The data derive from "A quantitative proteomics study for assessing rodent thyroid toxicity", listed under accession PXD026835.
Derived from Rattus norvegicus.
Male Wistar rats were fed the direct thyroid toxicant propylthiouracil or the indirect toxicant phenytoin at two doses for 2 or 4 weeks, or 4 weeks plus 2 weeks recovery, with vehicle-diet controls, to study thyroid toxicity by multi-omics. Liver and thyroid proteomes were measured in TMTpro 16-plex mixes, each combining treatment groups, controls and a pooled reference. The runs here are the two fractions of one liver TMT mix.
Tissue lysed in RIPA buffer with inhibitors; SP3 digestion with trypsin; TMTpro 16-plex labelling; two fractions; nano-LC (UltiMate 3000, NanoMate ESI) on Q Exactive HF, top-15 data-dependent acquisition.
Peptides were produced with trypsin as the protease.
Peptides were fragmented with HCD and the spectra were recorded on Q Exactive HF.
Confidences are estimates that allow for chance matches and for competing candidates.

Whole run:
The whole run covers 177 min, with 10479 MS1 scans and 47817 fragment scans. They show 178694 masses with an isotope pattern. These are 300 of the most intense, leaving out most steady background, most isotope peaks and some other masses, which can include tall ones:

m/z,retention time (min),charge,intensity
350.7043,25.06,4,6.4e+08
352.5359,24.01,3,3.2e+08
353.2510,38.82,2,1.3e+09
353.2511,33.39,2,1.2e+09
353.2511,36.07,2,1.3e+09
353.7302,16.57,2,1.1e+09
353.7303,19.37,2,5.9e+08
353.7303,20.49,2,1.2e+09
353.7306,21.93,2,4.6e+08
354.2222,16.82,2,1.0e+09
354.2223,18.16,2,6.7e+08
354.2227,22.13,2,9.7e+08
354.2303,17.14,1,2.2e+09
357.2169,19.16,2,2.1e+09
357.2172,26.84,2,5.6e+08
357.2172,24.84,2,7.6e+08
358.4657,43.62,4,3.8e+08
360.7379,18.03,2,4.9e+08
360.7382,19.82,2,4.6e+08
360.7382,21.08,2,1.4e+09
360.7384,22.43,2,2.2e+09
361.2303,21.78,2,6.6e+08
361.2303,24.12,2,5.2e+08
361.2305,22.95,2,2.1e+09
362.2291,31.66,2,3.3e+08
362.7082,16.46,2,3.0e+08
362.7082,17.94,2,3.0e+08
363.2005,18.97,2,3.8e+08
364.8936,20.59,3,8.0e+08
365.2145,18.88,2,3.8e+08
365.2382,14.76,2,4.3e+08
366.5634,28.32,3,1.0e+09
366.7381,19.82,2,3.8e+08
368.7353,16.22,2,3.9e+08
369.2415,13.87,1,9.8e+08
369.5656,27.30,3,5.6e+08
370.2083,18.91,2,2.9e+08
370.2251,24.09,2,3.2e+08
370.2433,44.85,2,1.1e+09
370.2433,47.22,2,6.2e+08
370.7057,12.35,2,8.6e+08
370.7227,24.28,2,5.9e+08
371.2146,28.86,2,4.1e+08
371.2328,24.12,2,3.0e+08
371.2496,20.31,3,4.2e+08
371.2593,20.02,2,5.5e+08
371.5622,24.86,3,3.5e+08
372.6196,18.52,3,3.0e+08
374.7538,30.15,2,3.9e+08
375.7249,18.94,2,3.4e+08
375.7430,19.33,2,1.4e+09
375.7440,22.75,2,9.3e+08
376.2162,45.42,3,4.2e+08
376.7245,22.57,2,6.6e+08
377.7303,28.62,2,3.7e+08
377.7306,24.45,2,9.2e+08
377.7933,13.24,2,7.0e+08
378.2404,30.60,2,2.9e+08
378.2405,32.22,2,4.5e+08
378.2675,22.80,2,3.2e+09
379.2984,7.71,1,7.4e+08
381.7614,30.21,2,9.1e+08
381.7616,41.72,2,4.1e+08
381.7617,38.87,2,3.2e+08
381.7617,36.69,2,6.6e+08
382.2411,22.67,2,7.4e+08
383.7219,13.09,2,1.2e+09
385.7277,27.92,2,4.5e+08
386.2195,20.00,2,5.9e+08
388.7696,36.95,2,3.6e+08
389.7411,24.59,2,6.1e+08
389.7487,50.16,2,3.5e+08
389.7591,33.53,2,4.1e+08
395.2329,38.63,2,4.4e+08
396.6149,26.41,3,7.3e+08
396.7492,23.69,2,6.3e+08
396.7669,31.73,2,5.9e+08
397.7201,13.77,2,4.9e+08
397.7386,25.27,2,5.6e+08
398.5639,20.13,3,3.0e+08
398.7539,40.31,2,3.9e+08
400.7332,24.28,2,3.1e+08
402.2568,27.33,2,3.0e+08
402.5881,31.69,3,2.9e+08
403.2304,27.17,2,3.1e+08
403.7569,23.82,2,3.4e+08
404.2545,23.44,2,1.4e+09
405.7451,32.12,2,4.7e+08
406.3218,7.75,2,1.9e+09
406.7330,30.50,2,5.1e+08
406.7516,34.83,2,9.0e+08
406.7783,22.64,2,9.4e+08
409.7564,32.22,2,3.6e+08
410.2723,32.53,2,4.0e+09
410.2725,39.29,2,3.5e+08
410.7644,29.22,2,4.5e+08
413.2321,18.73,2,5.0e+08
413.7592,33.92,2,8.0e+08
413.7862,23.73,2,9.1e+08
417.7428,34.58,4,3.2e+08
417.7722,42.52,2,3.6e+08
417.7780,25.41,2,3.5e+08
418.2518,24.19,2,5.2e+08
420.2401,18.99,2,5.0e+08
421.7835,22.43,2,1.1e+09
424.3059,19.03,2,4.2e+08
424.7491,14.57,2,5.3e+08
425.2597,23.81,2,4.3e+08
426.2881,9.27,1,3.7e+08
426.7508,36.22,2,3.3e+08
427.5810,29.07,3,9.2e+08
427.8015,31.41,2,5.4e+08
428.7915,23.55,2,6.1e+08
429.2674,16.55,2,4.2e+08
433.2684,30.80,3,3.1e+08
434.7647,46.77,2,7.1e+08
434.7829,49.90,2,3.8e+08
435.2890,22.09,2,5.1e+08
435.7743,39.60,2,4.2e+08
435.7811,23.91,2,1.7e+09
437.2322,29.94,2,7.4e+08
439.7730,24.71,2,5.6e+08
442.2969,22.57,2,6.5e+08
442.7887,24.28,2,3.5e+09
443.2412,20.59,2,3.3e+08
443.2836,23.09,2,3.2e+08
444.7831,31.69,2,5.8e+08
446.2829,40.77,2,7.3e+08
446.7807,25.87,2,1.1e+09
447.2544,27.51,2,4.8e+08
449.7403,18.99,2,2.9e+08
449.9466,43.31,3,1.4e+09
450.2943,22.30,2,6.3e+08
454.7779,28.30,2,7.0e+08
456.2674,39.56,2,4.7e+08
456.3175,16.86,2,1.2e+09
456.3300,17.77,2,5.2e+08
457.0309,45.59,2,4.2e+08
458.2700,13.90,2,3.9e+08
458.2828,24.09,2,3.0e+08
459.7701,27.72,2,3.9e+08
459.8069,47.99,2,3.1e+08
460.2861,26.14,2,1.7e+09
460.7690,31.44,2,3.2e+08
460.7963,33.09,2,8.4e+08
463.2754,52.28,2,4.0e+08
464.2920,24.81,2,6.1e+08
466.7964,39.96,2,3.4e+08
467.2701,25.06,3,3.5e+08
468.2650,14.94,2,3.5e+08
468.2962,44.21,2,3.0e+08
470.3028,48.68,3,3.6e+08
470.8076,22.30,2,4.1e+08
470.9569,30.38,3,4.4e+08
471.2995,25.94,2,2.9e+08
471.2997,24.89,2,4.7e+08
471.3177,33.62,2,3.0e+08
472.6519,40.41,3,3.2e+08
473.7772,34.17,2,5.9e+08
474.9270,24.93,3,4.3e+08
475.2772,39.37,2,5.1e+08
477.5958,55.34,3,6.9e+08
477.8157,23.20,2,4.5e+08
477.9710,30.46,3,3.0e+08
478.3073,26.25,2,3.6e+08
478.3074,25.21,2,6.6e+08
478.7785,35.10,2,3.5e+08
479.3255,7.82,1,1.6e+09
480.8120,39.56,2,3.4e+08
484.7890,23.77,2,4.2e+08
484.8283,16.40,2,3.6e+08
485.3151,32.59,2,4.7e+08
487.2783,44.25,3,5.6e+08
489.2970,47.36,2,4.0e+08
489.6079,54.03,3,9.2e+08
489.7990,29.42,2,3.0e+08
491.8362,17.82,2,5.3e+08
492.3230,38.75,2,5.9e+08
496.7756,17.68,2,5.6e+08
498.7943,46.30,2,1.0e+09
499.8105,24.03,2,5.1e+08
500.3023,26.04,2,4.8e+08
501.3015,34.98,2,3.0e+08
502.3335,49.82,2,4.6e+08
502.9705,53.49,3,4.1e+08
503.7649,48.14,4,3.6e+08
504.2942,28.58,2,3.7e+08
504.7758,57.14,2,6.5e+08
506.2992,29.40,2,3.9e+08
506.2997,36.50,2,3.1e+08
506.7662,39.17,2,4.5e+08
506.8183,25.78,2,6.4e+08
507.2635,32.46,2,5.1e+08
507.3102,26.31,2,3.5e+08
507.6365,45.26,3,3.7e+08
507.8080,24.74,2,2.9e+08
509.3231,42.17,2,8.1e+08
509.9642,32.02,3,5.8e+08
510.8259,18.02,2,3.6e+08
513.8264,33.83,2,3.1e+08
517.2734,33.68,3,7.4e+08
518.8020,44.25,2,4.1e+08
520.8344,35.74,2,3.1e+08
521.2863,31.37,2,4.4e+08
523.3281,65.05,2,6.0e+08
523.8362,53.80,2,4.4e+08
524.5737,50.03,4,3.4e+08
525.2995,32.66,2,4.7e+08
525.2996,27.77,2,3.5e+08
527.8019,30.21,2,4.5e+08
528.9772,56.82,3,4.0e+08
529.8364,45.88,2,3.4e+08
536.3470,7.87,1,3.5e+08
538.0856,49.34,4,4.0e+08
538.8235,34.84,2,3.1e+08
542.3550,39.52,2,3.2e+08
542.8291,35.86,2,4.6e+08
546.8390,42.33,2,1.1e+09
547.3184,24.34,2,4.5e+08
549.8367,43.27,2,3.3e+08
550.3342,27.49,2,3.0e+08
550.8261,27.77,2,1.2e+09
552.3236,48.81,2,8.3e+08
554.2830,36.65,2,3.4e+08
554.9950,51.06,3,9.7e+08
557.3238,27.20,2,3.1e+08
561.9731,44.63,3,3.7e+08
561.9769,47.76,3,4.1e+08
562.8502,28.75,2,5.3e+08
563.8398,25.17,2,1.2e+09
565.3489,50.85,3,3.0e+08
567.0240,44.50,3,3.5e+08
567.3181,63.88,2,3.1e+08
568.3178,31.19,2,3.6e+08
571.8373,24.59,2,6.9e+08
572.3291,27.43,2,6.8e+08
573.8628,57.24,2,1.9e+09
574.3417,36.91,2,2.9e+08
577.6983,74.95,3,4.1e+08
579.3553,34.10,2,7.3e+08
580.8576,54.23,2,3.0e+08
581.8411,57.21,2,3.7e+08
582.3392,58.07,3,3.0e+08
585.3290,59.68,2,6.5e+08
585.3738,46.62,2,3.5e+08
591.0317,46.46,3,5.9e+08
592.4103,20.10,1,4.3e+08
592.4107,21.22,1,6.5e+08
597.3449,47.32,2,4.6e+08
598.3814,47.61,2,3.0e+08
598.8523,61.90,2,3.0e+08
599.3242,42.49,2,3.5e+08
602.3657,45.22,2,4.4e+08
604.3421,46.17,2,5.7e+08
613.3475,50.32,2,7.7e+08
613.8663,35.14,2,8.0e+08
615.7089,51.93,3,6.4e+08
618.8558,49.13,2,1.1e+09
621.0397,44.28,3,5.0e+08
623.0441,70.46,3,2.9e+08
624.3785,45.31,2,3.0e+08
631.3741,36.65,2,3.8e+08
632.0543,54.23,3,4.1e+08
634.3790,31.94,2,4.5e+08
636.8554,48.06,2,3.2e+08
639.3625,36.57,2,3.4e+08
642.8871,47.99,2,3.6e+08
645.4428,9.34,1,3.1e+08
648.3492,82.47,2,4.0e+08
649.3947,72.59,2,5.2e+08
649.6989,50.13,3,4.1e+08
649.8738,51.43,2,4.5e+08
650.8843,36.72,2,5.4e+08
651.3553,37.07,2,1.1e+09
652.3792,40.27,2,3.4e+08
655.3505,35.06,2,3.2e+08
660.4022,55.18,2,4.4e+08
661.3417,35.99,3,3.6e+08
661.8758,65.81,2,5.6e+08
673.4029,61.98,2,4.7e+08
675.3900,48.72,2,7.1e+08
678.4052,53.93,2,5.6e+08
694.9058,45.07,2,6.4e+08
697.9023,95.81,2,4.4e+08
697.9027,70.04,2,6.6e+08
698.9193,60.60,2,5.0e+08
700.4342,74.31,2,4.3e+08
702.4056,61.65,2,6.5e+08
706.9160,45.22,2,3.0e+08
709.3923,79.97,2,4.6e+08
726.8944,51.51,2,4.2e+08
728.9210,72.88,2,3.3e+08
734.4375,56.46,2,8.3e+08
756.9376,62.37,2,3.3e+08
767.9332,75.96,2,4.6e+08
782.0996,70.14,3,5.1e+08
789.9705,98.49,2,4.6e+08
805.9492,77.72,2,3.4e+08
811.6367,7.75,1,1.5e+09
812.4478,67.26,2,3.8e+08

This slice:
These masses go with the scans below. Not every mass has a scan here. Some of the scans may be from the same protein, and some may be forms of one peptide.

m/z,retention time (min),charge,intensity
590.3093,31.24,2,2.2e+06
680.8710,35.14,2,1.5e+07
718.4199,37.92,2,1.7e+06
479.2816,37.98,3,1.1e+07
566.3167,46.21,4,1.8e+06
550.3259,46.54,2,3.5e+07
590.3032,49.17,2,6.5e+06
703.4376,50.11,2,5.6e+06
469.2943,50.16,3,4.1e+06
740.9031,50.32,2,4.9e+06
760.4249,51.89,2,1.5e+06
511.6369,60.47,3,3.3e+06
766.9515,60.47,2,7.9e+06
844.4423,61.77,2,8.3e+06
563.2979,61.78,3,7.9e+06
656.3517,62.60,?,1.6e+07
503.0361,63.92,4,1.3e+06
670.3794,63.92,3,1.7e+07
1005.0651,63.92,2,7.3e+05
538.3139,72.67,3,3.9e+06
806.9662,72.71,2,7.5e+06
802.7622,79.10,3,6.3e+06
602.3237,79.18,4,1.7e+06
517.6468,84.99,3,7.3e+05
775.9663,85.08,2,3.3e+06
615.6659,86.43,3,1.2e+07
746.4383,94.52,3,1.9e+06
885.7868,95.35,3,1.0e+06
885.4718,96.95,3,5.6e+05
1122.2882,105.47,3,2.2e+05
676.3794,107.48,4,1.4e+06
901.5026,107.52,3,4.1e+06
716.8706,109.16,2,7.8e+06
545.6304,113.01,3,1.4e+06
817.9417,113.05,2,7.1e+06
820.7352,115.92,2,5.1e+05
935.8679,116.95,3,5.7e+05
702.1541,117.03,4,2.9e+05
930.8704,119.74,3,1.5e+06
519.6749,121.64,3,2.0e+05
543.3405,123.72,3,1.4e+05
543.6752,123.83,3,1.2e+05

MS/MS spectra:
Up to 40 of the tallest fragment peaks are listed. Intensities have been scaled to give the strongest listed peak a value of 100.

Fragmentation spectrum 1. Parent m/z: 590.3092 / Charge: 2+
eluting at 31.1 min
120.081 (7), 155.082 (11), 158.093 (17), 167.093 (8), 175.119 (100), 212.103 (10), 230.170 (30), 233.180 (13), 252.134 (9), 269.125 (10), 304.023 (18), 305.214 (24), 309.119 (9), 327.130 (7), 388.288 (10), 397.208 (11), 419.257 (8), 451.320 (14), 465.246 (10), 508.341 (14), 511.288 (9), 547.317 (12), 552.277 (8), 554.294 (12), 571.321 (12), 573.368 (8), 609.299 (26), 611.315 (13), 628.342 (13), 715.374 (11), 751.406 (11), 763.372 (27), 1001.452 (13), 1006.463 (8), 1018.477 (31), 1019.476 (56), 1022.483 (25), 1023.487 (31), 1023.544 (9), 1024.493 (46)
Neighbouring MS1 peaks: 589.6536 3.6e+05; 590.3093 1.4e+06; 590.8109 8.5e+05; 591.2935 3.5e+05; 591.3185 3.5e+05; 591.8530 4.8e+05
Candidate: [+304.2071]-C[+57.0215]SGPGLER (confident, 99%)
Assigned peaks:
y1-NH3	158.093
y1	175.119
internal GPG	212.103
cleaved tag	305.214
internal PGLE	397.208
b1	465.246
b2	552.277
y5-NH3	554.294
y5	571.321
b3	609.299
y6-NH3	611.315
y6	628.342
y7	715.374
b5	763.372

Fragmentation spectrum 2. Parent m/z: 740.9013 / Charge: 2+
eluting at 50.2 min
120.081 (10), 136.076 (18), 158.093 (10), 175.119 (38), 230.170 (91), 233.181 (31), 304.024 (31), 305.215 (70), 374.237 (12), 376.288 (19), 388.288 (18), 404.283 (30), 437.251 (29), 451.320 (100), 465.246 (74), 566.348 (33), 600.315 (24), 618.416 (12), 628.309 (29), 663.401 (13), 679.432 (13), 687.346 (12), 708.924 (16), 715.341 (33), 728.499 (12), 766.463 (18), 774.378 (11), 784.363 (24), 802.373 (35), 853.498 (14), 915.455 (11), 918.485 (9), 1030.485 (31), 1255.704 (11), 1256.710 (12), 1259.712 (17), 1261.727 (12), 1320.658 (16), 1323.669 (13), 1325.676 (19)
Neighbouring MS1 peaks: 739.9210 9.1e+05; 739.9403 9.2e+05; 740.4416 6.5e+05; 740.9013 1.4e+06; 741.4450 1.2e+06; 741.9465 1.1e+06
Candidate: [+304.2071]-C[+57.0215]YSSIDK[+304.2071] (confident, 99%)
Assigned peaks:
Imm-Y	136.076
cleaved tag	305.215
a1	437.251
y1	451.320
b1	465.246
y2	566.348
a2	600.315
b2	628.309
y3	679.432
a3	687.346
b3	715.341
y4	766.463
a4	774.378
b4-H2O	784.363
b4	802.373
y5	853.498
b5	915.455
b6	1030.485

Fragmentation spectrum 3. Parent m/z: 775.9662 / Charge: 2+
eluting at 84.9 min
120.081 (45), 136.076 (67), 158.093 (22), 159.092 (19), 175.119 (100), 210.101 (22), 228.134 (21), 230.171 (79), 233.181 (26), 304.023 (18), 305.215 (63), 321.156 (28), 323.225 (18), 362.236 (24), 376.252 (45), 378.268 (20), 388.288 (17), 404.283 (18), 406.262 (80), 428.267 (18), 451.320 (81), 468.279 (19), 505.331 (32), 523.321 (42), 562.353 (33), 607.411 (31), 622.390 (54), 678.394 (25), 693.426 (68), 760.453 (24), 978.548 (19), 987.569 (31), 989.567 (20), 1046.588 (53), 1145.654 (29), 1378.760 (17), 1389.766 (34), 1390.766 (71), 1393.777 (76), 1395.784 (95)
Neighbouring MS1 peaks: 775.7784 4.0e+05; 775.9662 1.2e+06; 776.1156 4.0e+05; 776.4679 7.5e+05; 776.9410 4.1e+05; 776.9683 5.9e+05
Candidate: [+304.2071]-TVGPTLGGLLYR (confident, 99%)
Assigned peaks:
Imm-Y	136.076
y1-NH3	158.093
y1	175.119
internal LGG	228.134
cleaved tag	305.215
y2-NH3	321.156
a1	378.268
b1	406.262
b2	505.331
b3	562.353
y6	678.394
b5	760.453

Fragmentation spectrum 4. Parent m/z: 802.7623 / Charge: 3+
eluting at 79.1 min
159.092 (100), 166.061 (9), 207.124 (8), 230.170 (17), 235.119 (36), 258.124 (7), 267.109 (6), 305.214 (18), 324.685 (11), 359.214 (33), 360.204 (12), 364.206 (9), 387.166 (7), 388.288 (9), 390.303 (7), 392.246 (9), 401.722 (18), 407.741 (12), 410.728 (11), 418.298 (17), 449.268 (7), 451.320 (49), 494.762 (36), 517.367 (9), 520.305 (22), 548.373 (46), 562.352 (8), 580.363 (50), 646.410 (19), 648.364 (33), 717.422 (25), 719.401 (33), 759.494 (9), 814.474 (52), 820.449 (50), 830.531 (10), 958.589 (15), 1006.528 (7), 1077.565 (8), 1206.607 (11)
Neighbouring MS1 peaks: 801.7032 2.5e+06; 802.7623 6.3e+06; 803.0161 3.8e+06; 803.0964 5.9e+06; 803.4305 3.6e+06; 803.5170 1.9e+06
Candidate: [+304.2071]-SGAQATWAELSWPHEK[+304.2071] (confident, 99%)
Assigned peaks:
Imm-W	159.092
internal PH-CO	207.124
internal PH	235.119
internal WA	258.124
internal HE	267.109
cleaved tag	305.214
y3^2	359.214
internal WAE	387.166
b1	392.246
y4^2	407.741
b2	449.268
y1	451.320
b3	520.305
y2-H2O	562.352
y2	580.363
b4	648.364
y3	717.422
b5	719.401
y4	814.474
b6	820.449
b7	1006.528
b8	1077.565
b9	1206.607

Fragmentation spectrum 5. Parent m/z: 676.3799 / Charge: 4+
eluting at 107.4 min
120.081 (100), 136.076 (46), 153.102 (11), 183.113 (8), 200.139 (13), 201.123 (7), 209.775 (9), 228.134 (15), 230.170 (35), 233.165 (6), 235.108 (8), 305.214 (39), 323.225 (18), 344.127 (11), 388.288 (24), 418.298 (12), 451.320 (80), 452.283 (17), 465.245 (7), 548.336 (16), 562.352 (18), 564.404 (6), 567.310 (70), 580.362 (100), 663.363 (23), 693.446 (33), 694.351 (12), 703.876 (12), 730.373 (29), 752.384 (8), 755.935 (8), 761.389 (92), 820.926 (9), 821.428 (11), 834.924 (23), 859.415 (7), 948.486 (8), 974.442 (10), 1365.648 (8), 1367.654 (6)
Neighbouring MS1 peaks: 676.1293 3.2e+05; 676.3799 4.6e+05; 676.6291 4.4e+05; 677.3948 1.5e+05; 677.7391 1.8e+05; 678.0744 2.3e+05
Candidate: [+304.2071]-FDYEDK[+304.2071]DFLNLIEK[+304.2071] as its M+1 isotope (confident, 99%)
Assigned peaks:
Imm-F	120.081
Imm-Y	136.076
internal LN-CO	200.139
internal LN	228.134
cleaved tag	305.214
y1	451.320
b1	452.283
internal DK[+304.2071]	548.336
y2-H2O	562.352
b2	567.310
y2	580.362
internal DK[+304.2071]D	663.363
y3	693.446
b6^2	703.876
b3	730.373
b7-H2O^2	752.384
b7^2	761.389
b8^2	834.924
b4	859.415
b10^2	948.486
b5	974.442

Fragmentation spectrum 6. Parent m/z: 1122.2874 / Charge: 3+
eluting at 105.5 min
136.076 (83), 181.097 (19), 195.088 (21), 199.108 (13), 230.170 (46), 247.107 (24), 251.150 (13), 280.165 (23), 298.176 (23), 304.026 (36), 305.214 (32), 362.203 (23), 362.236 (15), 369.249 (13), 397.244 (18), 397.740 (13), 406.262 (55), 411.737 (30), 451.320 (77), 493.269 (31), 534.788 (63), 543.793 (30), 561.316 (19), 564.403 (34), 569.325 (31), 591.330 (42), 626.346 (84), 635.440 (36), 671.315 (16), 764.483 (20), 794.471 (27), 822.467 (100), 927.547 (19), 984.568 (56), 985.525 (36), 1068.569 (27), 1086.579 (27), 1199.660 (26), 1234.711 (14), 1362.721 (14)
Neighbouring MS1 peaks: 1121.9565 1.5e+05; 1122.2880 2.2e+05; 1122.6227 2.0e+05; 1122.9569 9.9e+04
Candidate: [+304.2071]-TYGPVYTLYVGSQPTVVLHGYEALK[+304.2071] as its M+1 isotope (confident, 98%)
Assigned peaks:
Imm-Y	136.076
internal PT-H2O	181.097
internal HG	195.088
internal PT	199.108
internal LH	251.150
internal PTV-H2O	280.165
internal PTV	298.176
cleaved tag	305.214
internal PTVV	397.244
b1	406.262
y1	451.320
y7^2	561.316
y2	564.403
b2	569.325
b3	626.346
y3	635.440
y4	764.483
a5	794.471
b5	822.467
y5	927.547
y6	984.568
b6	985.525
b7-H2O	1068.569
b7	1086.579
b8	1199.660
y8	1234.711
b9	1362.721

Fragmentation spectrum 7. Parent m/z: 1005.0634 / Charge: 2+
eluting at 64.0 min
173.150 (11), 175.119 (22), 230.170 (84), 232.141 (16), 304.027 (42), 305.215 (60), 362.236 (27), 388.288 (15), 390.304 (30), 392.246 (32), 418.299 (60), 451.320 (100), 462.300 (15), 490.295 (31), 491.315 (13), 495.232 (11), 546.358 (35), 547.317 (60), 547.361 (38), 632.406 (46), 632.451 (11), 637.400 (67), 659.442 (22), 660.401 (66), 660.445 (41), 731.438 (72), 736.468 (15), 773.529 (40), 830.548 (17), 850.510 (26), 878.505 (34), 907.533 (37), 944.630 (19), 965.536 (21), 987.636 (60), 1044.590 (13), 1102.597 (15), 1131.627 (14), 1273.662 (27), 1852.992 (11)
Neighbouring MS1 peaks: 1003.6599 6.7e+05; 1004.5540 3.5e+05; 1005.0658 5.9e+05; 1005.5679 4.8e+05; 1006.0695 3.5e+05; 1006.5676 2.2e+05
Candidate: [+304.2071]-GQGIAFSHGNVWK[+304.2071] (confident, 99%)
Assigned peaks:
cleaved tag	305.215
b1	362.236
y1	451.320
a2	462.300
b2	490.295
b3	547.317
a4	632.406
y2	637.400
b4	660.401
b5	731.438
y3	736.468
y4	850.510
b6	878.505
y5	907.533
b7	965.536
y6	1044.590
b8	1102.597
y7	1131.627
b10	1273.662

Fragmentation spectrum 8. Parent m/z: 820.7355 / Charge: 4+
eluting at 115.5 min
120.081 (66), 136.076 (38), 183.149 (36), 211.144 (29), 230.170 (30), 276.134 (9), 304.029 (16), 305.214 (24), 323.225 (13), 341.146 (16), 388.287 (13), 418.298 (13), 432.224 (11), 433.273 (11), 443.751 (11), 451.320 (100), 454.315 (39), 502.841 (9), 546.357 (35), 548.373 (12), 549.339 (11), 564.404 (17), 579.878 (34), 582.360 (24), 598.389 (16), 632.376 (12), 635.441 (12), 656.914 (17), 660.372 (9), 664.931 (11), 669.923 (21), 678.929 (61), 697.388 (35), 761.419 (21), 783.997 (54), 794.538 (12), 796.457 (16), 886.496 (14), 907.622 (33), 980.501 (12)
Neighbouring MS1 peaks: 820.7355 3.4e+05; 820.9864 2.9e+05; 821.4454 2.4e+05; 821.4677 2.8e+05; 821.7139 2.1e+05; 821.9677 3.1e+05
Candidate: [+304.2071]-GK[+304.2071]LPPGPTPLPIIGNFFQVDMK[+304.2071] as its M+1 isotope (fairly confident, 90%)
Assigned peaks:
Imm-F	120.081
internal LP-CO	183.149
internal LP	211.144
internal FQ	276.134
cleaved tag	305.214
internal IGNF	432.224
y1	451.320
b3^2	454.315
b4^2	502.841
b6^2	579.878
y2	582.360
b8-H2O^2	669.923
b8^2	678.929
y3	697.388
b10^2	783.997
b2	794.538
y4	796.457
b3	907.622

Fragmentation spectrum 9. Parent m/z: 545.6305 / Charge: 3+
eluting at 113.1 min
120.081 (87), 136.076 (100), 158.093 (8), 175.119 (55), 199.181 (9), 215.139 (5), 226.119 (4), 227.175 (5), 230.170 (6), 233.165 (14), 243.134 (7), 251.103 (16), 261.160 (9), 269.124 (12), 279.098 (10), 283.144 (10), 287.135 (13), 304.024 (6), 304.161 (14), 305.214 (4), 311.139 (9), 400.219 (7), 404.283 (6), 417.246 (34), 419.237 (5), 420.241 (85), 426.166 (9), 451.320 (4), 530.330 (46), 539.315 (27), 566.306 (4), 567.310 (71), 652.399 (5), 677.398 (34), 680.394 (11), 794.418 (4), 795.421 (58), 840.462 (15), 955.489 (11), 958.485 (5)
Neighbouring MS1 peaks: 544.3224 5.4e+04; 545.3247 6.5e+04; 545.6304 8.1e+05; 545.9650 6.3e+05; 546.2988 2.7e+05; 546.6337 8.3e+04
Candidate: [+304.2071]-DFIDYFLIER (confident, 99%)
Assigned peaks:
Imm-F	120.081
Imm-Y	136.076
y1-NH3	158.093
y1	175.119
internal LI-CO	199.181
internal IE-CO	215.139
internal LI	227.175
internal FI-CO	233.165
internal IE	243.134
internal DY-CO	251.103
internal FI	261.160
internal DY	279.098
internal YF-CO	283.144
y2-NH3	287.135
y2	304.161
cleaved tag	305.214
internal YF	311.139
y3-NH3	400.219
y3	417.246
b1	420.241
internal DYF	426.166
y4	530.330
a2	539.315
b2	567.310
a3	652.399
y5	677.398
b3	680.394
b4	795.421
y6	840.462
y7	955.489
b5	958.485

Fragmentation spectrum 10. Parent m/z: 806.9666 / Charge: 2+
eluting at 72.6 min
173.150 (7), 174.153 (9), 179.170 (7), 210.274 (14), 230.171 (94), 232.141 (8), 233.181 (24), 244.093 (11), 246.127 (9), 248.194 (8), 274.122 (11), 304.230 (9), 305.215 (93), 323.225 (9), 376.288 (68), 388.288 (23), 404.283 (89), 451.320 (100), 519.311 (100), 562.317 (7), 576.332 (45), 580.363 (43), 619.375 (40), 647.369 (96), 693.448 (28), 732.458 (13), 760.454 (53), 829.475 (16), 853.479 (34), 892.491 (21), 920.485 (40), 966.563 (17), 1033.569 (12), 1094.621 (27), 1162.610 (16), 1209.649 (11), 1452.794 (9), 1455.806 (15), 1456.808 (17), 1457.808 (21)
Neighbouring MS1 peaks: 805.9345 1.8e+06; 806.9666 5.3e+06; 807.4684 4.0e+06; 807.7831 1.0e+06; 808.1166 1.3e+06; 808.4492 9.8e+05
Candidate: [+304.2071]-VDGALC[+57.0215]LEK[+304.2071] (confident, 99%)
Assigned peaks:
internal DGA	244.093
internal LC[+57.0215]-CO	246.127
internal LC[+57.0215]	274.122
cleaved tag	305.215
a1	376.288
b1	404.283
y1	451.320
b2	519.311
b3	576.332
y2	580.363
a4	619.375
b4	647.369
y3	693.448
a5	732.458
b5	760.454
y4	853.479
a6	892.491
b6	920.485
y5	966.563
b7	1033.569
y7	1094.621
b8	1162.610
y8	1209.649

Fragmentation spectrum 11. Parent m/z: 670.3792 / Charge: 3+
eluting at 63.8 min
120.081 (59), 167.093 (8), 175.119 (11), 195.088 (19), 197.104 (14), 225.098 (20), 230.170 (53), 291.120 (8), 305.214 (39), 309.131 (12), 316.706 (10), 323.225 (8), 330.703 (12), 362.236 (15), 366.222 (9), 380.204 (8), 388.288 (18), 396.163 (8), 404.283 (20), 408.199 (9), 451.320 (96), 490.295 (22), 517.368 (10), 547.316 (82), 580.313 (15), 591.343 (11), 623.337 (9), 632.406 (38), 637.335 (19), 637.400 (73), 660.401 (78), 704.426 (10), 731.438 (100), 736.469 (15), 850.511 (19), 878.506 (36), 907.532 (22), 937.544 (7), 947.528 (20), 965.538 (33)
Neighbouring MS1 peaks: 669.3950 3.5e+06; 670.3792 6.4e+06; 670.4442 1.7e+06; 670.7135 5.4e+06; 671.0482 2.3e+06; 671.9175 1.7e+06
The same neutral mass as scan 7, in a different charge state and at about the same time. The peaks in common include that scan's b5, b6, b7, y1, y2, y3, y4 and y5.
Candidate: [+304.2071]-GQGIAFSHGNVWK[+304.2071] (confident, 99%)
Assigned peaks:
Imm-F	120.081
internal HG-CO	167.093
internal HG	195.088
internal SH-CO	197.104
internal SH	225.098
cleaved tag	305.214
internal HGN	309.131
b1	362.236
internal SHGN	396.163
internal HGNV	408.199
y1	451.320
b2	490.295
b3	547.316
b9^2	580.313
a4	632.406
b10^2	637.335
y2	637.400
b4	660.401
b5	731.438
y3	736.469
y4	850.511
b6	878.506
y5	907.532
a7	937.544
b7-H2O	947.528
b7	965.538

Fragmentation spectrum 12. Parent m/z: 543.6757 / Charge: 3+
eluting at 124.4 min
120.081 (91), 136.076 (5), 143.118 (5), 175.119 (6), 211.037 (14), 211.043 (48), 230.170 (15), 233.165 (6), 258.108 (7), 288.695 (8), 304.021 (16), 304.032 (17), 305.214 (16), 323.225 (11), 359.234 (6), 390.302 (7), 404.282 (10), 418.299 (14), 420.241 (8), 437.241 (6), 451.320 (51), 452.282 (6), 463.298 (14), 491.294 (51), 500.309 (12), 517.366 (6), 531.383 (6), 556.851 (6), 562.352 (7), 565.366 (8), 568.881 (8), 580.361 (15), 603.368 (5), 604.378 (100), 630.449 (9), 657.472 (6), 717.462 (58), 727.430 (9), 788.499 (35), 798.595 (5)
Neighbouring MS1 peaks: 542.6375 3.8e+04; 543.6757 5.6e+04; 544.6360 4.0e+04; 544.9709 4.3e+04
Candidate: [+304.2071]-WLLALFEK[+304.2071] as its M+1 isotope (confident, 99%)
Assigned peaks:
Imm-F	120.081
cleaved tag	305.214
y1	451.320
a1	463.298
b1	491.294
y2-H2O	562.352
y2	580.361
b2	604.378
b3	717.462
y3	727.430
b4	788.499

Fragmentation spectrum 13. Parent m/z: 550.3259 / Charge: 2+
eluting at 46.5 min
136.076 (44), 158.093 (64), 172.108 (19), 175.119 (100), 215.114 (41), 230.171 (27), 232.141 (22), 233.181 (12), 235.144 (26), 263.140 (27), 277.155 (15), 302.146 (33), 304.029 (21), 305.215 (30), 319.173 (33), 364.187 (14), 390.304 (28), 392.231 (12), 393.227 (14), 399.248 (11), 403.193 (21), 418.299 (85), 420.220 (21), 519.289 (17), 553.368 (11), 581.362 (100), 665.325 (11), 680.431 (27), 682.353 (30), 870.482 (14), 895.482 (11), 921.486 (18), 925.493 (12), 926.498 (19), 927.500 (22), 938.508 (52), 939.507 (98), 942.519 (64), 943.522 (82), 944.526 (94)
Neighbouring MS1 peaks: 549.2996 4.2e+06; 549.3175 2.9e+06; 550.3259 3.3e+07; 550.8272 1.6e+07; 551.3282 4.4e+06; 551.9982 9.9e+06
Candidate: [+304.2071]-LYVTSGR (confident, 99%)
Assigned peaks:
Imm-Y	136.076
y1-NH3	158.093
y1	175.119
y2-NH3	215.114
y2	232.141
internal YV-CO	235.144
internal YV	263.140
y3-NH3	302.146
cleaved tag	305.215
y3	319.173
internal YVT	364.187
a1	390.304
y4-NH3	403.193
b1	418.299
y4	420.220
y5	519.289
a2	553.368
b2	581.362
y6-NH3	665.325
b3	680.431
y6	682.353

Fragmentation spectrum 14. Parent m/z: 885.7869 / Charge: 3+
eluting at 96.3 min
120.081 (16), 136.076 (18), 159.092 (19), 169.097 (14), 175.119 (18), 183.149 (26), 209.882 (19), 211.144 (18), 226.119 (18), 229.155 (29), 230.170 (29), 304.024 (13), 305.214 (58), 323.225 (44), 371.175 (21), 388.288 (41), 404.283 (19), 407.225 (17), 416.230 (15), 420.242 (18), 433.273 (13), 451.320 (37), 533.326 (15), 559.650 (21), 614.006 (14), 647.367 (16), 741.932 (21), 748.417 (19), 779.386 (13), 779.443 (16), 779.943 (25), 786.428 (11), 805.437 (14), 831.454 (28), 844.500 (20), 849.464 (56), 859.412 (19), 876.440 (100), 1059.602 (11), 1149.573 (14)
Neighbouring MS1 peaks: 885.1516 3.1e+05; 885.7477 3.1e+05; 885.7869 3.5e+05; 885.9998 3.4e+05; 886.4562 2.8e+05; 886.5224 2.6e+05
Candidate: [+304.2071]-DINTTPIC[+57.0215]SSLSSVPPTFQMR (confident, 99%)
Assigned peaks:
Imm-F	120.081
y1	175.119
cleaved tag	305.214
internal PIC[+57.0215]	371.175
b1	420.242
b2	533.326
b3	647.367
b4	748.417
y6	779.386
b5-H2O	831.454
b5	849.464
y7-NH3	859.412
y7	876.440
b7	1059.602
y10	1149.573

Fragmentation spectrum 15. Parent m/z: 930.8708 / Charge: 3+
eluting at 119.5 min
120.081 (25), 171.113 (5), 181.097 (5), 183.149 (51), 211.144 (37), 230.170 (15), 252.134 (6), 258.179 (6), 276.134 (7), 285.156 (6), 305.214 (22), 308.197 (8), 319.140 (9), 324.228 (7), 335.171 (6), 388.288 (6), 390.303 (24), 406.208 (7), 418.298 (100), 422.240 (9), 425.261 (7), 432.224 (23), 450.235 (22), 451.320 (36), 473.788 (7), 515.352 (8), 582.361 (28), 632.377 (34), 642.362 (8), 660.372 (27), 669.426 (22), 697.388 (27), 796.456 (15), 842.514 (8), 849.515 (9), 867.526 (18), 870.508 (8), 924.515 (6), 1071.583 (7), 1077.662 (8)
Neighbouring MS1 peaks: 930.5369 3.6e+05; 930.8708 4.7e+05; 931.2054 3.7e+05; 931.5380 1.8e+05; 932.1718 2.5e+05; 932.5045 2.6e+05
Candidate: [+304.2071]-LPPGPTPLPIIGNFFQVDMK[+304.2071] as its M+1 isotope (confident, 99%)
Assigned peaks:
Imm-F	120.081
internal IG	171.113
internal PL-CO	183.149
internal PL	211.144
internal PPG	252.134
internal FQ	276.134
internal IGN	285.156
cleaved tag	305.214
internal PLP	308.197
internal GNF	319.140
internal LPI	324.228
a1	390.303
b1	418.298
internal IGNF	432.224
internal PPGPT	450.235
y1	451.320
b2	515.352
y2	582.361
internal PIIGNF	642.362
b4	669.426
y3	697.388
y4	796.456
b6-H2O	849.515
b6	867.526
y5	924.515
y6	1071.583
b8	1077.662

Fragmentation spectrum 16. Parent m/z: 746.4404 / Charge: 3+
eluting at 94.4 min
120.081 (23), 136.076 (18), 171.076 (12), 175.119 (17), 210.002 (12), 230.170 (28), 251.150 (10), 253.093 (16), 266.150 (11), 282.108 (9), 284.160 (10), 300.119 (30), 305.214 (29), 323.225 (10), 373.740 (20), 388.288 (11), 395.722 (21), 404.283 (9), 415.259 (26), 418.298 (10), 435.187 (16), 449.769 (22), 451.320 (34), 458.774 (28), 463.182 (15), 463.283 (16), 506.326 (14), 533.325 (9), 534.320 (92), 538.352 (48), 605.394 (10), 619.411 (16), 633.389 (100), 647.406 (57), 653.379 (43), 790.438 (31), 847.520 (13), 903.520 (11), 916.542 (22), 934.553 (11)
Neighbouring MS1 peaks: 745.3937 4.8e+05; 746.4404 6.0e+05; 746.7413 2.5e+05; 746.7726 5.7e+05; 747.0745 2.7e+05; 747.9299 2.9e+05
Candidate: [+304.2071]-GTAVLTSLTSVLHDSK[+304.2071] (confident, 99%)
Assigned peaks:
internal LH	251.150
internal HD	253.093
cleaved tag	305.214
y4^2	395.722
y1	451.320
b2	463.283
a3	506.326
b3	534.320
y2	538.352
a4	605.394
b4	633.389
y3	653.379
y4	790.438
b6	847.520
y5	903.520
b7-H2O	916.542
b7	934.553

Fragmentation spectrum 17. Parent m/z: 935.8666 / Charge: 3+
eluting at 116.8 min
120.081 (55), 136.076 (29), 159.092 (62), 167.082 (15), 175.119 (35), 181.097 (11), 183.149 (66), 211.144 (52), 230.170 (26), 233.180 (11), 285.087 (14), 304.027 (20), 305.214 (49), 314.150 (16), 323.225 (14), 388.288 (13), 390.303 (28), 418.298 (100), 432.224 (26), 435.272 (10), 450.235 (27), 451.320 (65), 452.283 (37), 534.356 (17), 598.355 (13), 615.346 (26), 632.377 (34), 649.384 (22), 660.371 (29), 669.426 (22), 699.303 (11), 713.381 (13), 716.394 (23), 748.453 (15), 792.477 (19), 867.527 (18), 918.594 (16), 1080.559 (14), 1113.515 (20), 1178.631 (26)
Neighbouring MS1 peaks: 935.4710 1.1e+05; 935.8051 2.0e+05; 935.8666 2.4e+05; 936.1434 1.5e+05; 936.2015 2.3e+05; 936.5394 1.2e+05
Candidate: [+304.2071]-LPPGPTPLPIIGNFFQVDM[+15.9949]K[+304.2071] (fairly confident, 85%)
Assigned peaks:
Imm-F	120.081
cleaved tag	305.214
a1	390.303
b1	418.298
internal IGNF	432.224
internal PPGPT	450.235
y1	451.320
y2-CH4SO	534.356
y2	598.355
y3-CH4SO	649.384
b4	669.426
y3	713.381
y4-CH4SO	748.453
b6	867.527

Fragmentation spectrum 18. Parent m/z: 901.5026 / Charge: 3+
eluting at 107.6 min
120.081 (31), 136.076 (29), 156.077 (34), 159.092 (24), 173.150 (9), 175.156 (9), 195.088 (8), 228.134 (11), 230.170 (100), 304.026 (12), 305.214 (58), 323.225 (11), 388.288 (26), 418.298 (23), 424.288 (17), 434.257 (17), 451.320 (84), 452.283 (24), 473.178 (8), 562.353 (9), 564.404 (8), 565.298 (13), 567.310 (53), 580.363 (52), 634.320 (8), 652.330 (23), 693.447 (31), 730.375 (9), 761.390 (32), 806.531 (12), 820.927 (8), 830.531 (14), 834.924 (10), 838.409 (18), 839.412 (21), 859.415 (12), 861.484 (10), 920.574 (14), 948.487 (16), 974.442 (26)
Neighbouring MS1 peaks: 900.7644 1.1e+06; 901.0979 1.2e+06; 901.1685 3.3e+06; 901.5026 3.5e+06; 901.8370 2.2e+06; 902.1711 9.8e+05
Candidate: [+304.2071]-FDYEDK[+304.2071]DFLNLIEK[+304.2071] as its M+1 isotope (confident, 99%)
Assigned peaks:
Imm-F	120.081
Imm-Y	136.076
internal LN	228.134
cleaved tag	305.214
a1	424.288
y1	451.320
b1	452.283
y2-H2O	562.353
b2	567.310
y2	580.363
y3	693.447
b3	730.375
b7^2	761.390
y4	806.531
b8^2	834.924
b4	859.415
y5	920.574
b10^2	948.487
b5	974.442

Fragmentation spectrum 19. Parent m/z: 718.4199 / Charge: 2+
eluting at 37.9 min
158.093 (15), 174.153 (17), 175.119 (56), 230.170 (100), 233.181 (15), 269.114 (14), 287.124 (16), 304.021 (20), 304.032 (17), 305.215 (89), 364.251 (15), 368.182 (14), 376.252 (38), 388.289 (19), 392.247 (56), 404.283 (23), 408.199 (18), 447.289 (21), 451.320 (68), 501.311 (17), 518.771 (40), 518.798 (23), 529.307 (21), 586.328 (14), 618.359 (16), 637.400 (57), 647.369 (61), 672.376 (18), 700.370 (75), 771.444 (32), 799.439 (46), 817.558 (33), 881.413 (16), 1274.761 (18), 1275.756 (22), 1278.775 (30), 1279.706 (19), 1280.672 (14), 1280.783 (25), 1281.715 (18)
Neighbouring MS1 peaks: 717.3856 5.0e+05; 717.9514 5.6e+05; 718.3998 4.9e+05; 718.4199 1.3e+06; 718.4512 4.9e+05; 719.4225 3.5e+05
Compared with scan 7, this peptide measures about 573.29 Da lighter. The peaks in common include that scan's y1 and y2. Shifted by that mass: that scan's b7 to 392.247 (b1 here), b8 to 529.307 (b2 here), b10 to 700.370 (b4 here).
Candidate: [+304.2071]-SHGNVWK[+304.2071] (confident, 99%)
Assigned peaks:
cleaved tag	305.215
a1	364.251
b1	392.247
internal HGNV	408.199
y1	451.320
a2	501.311
b2	529.307
b3	586.328
y2	637.400
a4	672.376
b4	700.370
a5	771.444
b5	799.439

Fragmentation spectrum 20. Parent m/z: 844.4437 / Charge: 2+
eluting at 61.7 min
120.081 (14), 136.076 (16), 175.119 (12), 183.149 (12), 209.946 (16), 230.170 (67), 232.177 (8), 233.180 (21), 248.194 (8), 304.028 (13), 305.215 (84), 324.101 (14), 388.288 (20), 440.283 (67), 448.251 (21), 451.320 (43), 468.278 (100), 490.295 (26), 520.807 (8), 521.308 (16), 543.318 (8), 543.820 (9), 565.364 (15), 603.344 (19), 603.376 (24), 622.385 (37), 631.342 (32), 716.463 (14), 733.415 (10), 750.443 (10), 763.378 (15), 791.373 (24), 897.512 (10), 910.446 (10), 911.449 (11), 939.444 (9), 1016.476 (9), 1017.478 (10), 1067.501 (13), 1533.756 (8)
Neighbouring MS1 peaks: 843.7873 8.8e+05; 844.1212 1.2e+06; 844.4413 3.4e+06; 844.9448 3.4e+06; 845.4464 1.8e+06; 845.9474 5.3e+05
Candidate: [+304.2071]-YYC[+57.0215]FQGNK[+304.2071] (confident, 99%)
Assigned peaks:
Imm-F	120.081
Imm-Y	136.076
cleaved tag	305.215
internal YC[+57.0215]	324.101
a1	440.283
y1	451.320
b1	468.278
y2	565.364
a2	603.344
y3	622.385
b2	631.342
y4-NH3	733.415
y4	750.443
a3	763.378
b3	791.373
y5	897.512

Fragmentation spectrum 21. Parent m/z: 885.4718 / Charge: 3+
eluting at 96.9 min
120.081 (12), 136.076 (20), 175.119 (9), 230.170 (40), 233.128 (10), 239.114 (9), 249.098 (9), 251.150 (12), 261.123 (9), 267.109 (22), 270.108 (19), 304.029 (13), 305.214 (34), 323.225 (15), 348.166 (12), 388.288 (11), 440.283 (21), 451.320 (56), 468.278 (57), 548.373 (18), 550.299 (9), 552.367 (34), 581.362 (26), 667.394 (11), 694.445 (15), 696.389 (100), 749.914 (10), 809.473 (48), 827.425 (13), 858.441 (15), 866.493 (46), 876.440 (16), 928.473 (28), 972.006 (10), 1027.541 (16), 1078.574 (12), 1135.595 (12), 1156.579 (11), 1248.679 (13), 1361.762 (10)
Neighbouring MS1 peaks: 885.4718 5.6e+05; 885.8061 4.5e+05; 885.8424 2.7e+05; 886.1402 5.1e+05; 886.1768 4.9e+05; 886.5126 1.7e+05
Candidate: [+304.2071]-YIDIGPN[+0.9840]GLLHEVTC[+57.0215]DTK[+304.2071] (confident, 98%)
Assigned peaks:
Imm-Y	136.076
internal HE-CO	239.114
internal HE-H2O	249.098
internal LH	251.150
internal HE	267.109
internal GPN[+0.9840]	270.108
cleaved tag	305.214
a1	440.283
y1	451.320
b1	468.278
y2	552.367
b2	581.362
y3	667.394
b3	696.389
b11^2	749.914
b4	809.473
y4	827.425
b5	866.493
y5	928.473
y6	1027.541
b7	1078.574
b8	1135.595
y7	1156.579
b9	1248.679
b10	1361.762

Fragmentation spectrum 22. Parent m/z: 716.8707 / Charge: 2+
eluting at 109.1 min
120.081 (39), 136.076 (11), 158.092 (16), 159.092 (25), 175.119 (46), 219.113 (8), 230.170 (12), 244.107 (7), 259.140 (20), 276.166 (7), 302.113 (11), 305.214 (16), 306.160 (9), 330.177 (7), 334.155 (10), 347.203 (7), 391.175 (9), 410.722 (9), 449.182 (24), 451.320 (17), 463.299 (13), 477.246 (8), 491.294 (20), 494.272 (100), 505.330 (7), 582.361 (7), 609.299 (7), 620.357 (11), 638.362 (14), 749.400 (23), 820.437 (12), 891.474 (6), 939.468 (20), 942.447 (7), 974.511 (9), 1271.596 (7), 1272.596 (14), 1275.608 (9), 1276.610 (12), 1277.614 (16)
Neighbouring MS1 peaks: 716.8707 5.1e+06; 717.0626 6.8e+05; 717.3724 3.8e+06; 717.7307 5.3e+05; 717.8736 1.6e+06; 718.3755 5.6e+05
Candidate: [+304.2071]-WFWDFATR (confident, 99%)
Assigned peaks:
Imm-F	120.081
y1-NH3	158.092
Imm-W	159.092
y1	175.119
internal FA	219.113
y2-NH3	259.140
y2	276.166
internal WD	302.113
cleaved tag	305.214
internal FW-CO	306.160
y3-NH3	330.177
internal FW	334.155
y3	347.203
internal FWD	449.182
a1	463.299
y4-NH3	477.246
b1	491.294
y4	494.272
y5	609.299
b2-H2O	620.357
b2	638.362
b4	939.468
y7	942.447

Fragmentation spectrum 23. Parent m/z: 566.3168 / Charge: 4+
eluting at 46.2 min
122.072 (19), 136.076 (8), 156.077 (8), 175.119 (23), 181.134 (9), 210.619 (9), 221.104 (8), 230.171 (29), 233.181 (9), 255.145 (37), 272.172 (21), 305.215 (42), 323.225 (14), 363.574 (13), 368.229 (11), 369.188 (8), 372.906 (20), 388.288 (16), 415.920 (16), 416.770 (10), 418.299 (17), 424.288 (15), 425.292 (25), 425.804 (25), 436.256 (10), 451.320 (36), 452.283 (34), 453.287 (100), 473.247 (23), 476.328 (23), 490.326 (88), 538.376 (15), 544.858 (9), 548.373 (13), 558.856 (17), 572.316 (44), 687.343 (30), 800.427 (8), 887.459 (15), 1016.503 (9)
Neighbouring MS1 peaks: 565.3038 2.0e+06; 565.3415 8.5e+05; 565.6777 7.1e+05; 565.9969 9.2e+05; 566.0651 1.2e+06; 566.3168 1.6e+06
Candidate: [+304.2071]-IK[+304.2071]EHEESLDVSNPR as its M+1 isotope (confident, 99%)
Assigned peaks:
y1	175.119
y2-NH3	255.145
y2	272.172
cleaved tag	305.215
y3-NH3	369.188
b4^3	372.906
b5^3	415.920
b1	418.299
b2^2	425.804
y4	473.247
b3^2	490.326
b4^2	558.856
y5	572.316
y6	687.343
y7	800.427
y8	887.459
y9	1016.503

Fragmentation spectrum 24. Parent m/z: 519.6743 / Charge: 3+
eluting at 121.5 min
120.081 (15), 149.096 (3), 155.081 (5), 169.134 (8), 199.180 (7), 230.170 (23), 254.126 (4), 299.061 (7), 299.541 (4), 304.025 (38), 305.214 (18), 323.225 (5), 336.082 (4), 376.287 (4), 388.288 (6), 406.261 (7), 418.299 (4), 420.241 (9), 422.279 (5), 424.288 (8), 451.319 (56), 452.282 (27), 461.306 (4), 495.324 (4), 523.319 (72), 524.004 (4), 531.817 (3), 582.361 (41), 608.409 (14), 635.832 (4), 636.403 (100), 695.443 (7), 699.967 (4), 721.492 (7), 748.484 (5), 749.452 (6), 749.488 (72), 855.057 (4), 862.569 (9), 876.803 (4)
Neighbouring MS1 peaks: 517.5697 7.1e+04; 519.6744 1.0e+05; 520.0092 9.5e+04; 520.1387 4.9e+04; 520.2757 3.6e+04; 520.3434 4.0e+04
Candidate: [+304.2071]-FALLLLMK[+304.2071] (confident, 99%)
Assigned peaks:
Imm-F	120.081
cleaved tag	305.214
a1	424.288
y1	451.319
b1	452.282
y5^2	461.306
a2	495.324
b2	523.319
y2	582.361
a3	608.409
b3	636.403
y3	695.443
a4	721.492
b4	749.488
b5	862.569

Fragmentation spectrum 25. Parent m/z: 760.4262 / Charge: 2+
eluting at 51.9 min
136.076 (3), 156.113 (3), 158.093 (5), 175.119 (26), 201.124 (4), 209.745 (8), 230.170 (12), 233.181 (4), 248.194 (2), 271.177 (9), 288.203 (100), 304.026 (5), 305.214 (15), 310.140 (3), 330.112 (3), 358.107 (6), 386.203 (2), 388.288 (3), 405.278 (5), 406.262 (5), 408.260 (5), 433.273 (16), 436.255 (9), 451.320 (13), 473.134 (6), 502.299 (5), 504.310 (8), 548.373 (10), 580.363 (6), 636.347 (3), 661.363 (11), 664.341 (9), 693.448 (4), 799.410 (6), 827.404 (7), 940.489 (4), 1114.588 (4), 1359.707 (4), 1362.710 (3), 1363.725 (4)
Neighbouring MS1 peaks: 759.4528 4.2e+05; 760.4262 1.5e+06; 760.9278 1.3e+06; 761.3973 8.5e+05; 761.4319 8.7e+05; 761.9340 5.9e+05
Candidate: [+304.2071]-QAC[+57.0215]YIEK[+304.2071] (confident, 99%)
Assigned peaks:
Imm-Y	136.076
cleaved tag	305.214
a1	405.278
b1	433.273
y1	451.320
b2	504.310
y2	580.363
a3	636.347
b3	664.341
y3	693.448
a4	799.410
b4	827.404
b5	940.489

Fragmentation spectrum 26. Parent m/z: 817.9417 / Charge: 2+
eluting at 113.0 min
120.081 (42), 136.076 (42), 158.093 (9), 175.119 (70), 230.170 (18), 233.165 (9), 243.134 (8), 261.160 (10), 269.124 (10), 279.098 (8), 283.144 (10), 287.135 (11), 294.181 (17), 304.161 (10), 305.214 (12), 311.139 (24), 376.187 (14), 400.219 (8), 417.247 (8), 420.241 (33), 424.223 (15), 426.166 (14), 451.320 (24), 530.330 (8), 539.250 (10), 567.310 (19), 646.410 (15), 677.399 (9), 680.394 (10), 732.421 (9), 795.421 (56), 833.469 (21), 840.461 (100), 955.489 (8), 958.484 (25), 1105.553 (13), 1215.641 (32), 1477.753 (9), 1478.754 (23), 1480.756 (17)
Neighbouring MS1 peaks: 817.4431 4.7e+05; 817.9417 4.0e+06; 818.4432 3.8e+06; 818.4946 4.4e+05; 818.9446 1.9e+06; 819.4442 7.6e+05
The same neutral mass as scan 9, in a different charge state and at about the same time. Shared peaks include scan 9's b5, y1, y2, y3, y4, y5, y6 and y7.
Candidate: [+304.2071]-DFIDYFLIER (confident, 99%)
Assigned peaks:
Imm-F	120.081
Imm-Y	136.076
y1-NH3	158.093
y1	175.119
internal FI-CO	233.165
internal IE	243.134
internal FI	261.160
internal DY	279.098
internal YF-CO	283.144
y2-NH3	287.135
y2	304.161
cleaved tag	305.214
internal YF	311.139
internal FID	376.187
y3-NH3	400.219
y3	417.247
b1	420.241
internal YFL	424.223
internal DYF	426.166
y4	530.330
internal FIDY	539.250
b2	567.310
y5	677.399
b3	680.394
b4	795.421
y6	840.461
y7	955.489
b5	958.484
b6	1105.553
y9	1215.641

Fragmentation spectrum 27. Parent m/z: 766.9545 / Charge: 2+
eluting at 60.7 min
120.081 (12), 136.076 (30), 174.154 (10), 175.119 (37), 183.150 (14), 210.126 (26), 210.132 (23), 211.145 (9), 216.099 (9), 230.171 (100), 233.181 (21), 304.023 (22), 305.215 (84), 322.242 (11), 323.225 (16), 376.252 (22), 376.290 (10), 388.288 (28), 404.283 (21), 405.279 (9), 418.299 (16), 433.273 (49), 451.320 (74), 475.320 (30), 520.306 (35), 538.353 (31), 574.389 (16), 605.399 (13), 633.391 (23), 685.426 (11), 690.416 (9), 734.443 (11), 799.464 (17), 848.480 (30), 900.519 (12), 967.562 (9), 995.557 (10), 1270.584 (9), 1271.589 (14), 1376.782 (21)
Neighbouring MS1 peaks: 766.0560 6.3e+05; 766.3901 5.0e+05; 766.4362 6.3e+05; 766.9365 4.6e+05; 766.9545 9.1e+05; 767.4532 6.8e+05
Candidate: [+304.2071]-QSLTNFSK[+304.2071] (confident, 99%)
Assigned peaks:
Imm-F	120.081
cleaved tag	305.215
a1	405.279
b1	433.273
y1	451.320
b2	520.306
y2	538.353
a3	605.399
b3	633.391
y3	685.426
b4	734.443
y4	799.464
b5	848.480
y5	900.519
b6	995.557

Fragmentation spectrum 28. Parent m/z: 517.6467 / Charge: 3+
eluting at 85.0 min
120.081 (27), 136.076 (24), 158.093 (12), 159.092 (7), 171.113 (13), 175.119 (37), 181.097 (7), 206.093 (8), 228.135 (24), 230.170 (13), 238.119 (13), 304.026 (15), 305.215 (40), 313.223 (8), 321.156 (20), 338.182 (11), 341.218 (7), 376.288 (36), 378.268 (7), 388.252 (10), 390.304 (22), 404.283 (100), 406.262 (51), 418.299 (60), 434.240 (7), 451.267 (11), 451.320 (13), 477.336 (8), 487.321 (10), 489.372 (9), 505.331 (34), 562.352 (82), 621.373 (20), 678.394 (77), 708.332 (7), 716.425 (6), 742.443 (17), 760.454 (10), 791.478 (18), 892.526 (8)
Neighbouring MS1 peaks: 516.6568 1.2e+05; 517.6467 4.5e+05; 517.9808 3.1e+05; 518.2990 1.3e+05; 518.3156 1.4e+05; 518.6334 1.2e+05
Same neutral mass as scan 3, at another charge and at about the same time. Shared peaks include that scan's b1, b2, b3, b5, y1 and y6.
Candidate: [+304.2071]-TVGPTLGGLLYR (confident, 99%)
Assigned peaks:
Imm-Y	136.076
y1-NH3	158.093
internal LG	171.113
y1	175.119
internal LGG	228.135
cleaved tag	305.215
y2-NH3	321.156
y2	338.182
internal LGGL	341.218
a1	378.268
b1	406.262
y3-NH3	434.240
y3	451.267
a2	477.336
b2-H2O	487.321
b2	505.331
b3	562.352
y5	621.373
y6	678.394
b5-H2O	742.443
b5	760.454
y7	791.478
y8	892.526

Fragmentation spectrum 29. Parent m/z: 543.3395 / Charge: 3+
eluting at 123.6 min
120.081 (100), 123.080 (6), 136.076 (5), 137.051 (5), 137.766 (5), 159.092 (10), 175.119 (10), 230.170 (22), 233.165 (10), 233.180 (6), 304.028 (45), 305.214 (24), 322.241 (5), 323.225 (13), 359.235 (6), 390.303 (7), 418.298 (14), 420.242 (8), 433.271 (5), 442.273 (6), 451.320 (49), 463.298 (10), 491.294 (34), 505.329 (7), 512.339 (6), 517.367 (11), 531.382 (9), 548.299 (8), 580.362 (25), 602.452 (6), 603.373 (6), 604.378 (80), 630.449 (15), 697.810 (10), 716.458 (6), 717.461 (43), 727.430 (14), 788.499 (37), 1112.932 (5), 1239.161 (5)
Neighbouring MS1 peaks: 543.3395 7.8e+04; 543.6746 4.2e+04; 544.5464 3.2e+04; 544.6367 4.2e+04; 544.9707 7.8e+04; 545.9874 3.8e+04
Candidate: [+304.2071]-WLLALFEK[+304.2071] (confident, 99%)
Assigned peaks:
Imm-F	120.081
Imm-W	159.092
cleaved tag	305.214
y1	451.320
a1	463.298
b1	491.294
y2	580.362
b2	604.378
b3	717.461
y3	727.430
b4	788.499

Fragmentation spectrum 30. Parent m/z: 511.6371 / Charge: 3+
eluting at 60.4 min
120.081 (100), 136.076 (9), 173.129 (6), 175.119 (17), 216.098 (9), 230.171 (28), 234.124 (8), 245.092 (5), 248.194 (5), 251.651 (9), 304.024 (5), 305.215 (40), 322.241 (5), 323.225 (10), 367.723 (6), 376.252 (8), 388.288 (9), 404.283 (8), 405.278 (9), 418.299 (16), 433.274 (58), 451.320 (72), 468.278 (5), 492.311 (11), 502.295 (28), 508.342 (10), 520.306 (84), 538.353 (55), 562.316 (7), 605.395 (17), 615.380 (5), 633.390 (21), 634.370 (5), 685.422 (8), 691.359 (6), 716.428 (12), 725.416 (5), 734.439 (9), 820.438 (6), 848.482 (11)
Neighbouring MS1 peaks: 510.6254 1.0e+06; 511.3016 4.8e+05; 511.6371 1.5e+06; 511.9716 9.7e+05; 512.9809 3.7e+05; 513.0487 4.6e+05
The same neutral mass as scan 27, in a different charge state and at about the same time. Shared peaks include that scan's b1, b2, b3, b4, b5, y1, y2 and y3.
Candidate: [+304.2071]-QSLTNFSK[+304.2071] (confident, 99%)
Assigned peaks:
Imm-F	120.081
internal TN	216.098
cleaved tag	305.215
a1	405.278
b1	433.274
y1	451.320
a2	492.311
b2-H2O	502.295
b2	520.306
y2	538.353
a3	605.395
b3-H2O	615.380
b3	633.390
y3	685.422
b4-H2O	716.428
b4	734.439
b5	848.482

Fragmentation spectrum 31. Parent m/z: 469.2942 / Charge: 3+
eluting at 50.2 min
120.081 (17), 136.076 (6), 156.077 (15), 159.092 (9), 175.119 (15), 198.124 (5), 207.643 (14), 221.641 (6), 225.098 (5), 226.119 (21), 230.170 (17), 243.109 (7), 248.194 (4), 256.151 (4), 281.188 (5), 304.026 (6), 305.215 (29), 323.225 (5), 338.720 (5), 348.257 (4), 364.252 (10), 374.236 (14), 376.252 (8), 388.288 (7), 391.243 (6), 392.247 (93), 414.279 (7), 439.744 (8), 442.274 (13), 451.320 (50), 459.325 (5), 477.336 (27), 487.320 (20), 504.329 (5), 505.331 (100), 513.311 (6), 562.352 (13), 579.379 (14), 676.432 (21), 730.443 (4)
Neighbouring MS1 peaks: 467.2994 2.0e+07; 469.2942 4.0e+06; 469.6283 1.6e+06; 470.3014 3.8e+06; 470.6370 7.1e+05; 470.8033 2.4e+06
Candidate: [+304.2071]-SLPQPQK[+304.2071] (fairly confident, 95%)
Assigned peaks:
internal PQ-CO	198.124
internal PQ	226.119
cleaved tag	305.215
y3^2	338.720
a1	364.252
b1	392.247
y1	451.320
a2	477.336
b2-H2O	487.320
b2	505.331
y2-NH3	562.352
y2	579.379
y3	676.432
b4	730.443

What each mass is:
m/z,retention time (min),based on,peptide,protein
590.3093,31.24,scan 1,[+304.2071]-C[+57.0215]SGPGLER,Flna
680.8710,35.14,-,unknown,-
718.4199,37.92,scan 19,[+304.2071]-SHGNVWK[+304.2071],Cyp2c13
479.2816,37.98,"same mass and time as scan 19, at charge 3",[+304.2071]-SHGNVWK[+304.2071],Cyp2c13
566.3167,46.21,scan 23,[+304.2071]-IK[+304.2071]EHEESLDVSNPR as its M+1 isotope,Cyp2c13 (or a close relative)
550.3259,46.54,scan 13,[+304.2071]-LYVTSGR,Hpx
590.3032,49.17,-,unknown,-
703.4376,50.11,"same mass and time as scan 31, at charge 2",[+304.2071]-SLPQPQK[+304.2071],Hpx
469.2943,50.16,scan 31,[+304.2071]-SLPQPQK[+304.2071],Hpx
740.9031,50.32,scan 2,[+304.2071]-C[+57.0215]YSSIDK[+304.2071],Hpx
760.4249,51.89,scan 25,[+304.2071]-QAC[+57.0215]YIEK[+304.2071],Anxa1
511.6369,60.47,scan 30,[+304.2071]-QSLTNFSK[+304.2071],Cyp2c13
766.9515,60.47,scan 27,[+304.2071]-QSLTNFSK[+304.2071],Cyp2c13
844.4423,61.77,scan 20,[+304.2071]-YYC[+57.0215]FQGNK[+304.2071],Hpx
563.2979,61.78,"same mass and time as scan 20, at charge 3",[+304.2071]-YYC[+57.0215]FQGNK[+304.2071],Hpx
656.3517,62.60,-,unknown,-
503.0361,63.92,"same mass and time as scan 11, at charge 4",[+304.2071]-GQGIAFSHGNVWK[+304.2071],Cyp2c13
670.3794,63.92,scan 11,[+304.2071]-GQGIAFSHGNVWK[+304.2071],Cyp2c13
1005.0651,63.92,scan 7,[+304.2071]-GQGIAFSHGNVWK[+304.2071],Cyp2c13
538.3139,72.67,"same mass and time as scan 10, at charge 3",[+304.2071]-VDGALC[+57.0215]LEK[+304.2071],Hpx
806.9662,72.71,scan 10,[+304.2071]-VDGALC[+57.0215]LEK[+304.2071],Hpx
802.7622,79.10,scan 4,[+304.2071]-SGAQATWAELSWPHEK[+304.2071],Hpx
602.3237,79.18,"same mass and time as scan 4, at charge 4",[+304.2071]-SGAQATWAELSWPHEK[+304.2071],Hpx
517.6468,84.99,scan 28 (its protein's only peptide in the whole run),[+304.2071]-TVGPTLGGLLYR,Slc67a1 (rests on one peptide)
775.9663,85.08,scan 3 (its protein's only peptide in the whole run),[+304.2071]-TVGPTLGGLLYR,Slc67a1 (rests on one peptide)
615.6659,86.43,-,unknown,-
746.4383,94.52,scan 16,[+304.2071]-GTAVLTSLTSVLHDSK[+304.2071],Cyp2c13
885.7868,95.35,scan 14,[+304.2071]-DINTTPIC[+57.0215]SSLSSVPPTFQMR,Cyp2c13
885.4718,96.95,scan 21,[+304.2071]-YIDIGPN[+0.9840]GLLHEVTC[+57.0215]DTK[+304.2071],Cyp2c13
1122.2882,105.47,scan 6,[+304.2071]-TYGPVYTLYVGSQPTVVLHGYEALK[+304.2071] as its M+1 isotope,Cyp2c13
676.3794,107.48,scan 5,[+304.2071]-FDYEDK[+304.2071]DFLNLIEK[+304.2071] as its M+1 isotope,Cyp2c13
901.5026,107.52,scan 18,[+304.2071]-FDYEDK[+304.2071]DFLNLIEK[+304.2071] as its M+1 isotope,Cyp2c13
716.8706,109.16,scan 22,[+304.2071]-WFWDFATR,Hpx
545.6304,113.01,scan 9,[+304.2071]-DFIDYFLIER,Cyp2c13
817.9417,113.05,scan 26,[+304.2071]-DFIDYFLIER,Cyp2c13
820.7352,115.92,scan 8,[+304.2071]-GK[+304.2071]LPPGPTPLPIIGNFFQVDMK[+304.2071] as its M+1 isotope,Cyp2c13
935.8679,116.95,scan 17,[+304.2071]-LPPGPTPLPIIGNFFQVDM[+15.9949]K[+304.2071],Cyp2c13
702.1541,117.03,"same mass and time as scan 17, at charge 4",[+304.2071]-LPPGPTPLPIIGNFFQVDM[+15.9949]K[+304.2071],Cyp2c13
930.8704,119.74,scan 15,[+304.2071]-LPPGPTPLPIIGNFFQVDMK[+304.2071] as its M+1 isotope,Cyp2c13
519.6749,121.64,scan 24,[+304.2071]-FALLLLMK[+304.2071],Cyp2c13 (or a close relative)
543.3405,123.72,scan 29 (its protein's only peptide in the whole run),[+304.2071]-WLLALFEK[+304.2071],Cyp39a1 (rests on one peptide)
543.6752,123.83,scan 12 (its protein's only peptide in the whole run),[+304.2071]-WLLALFEK[+304.2071] as its M+1 isotope,Cyp39a1 (rests on one peptide)

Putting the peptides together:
- Scans 2, 4, 10, 13, 20, 22 and 31: 7 peptides of Hemopexin (Hpx, P20059). These scans cover residues 167-174, 197-204, 370-376, 385-409, 433-439 and 445-451 of its 460 residues.
- Scans 5, 6, 7, 8, 9, 11, 14, 15, 16, 17, 18, 19, 21, 23, 24, 26, 27 and 30: 13 peptides of Cytochrome P450 2C13, male-specific (Cyp2c13, P20814). These scans cover residues 27-48, 52-84, 109-121, 187-200, 248-271, 308-315, 358-375, 384-399 and 466-486 of its 490 residues. 2 of the peptides could also come from a close relative.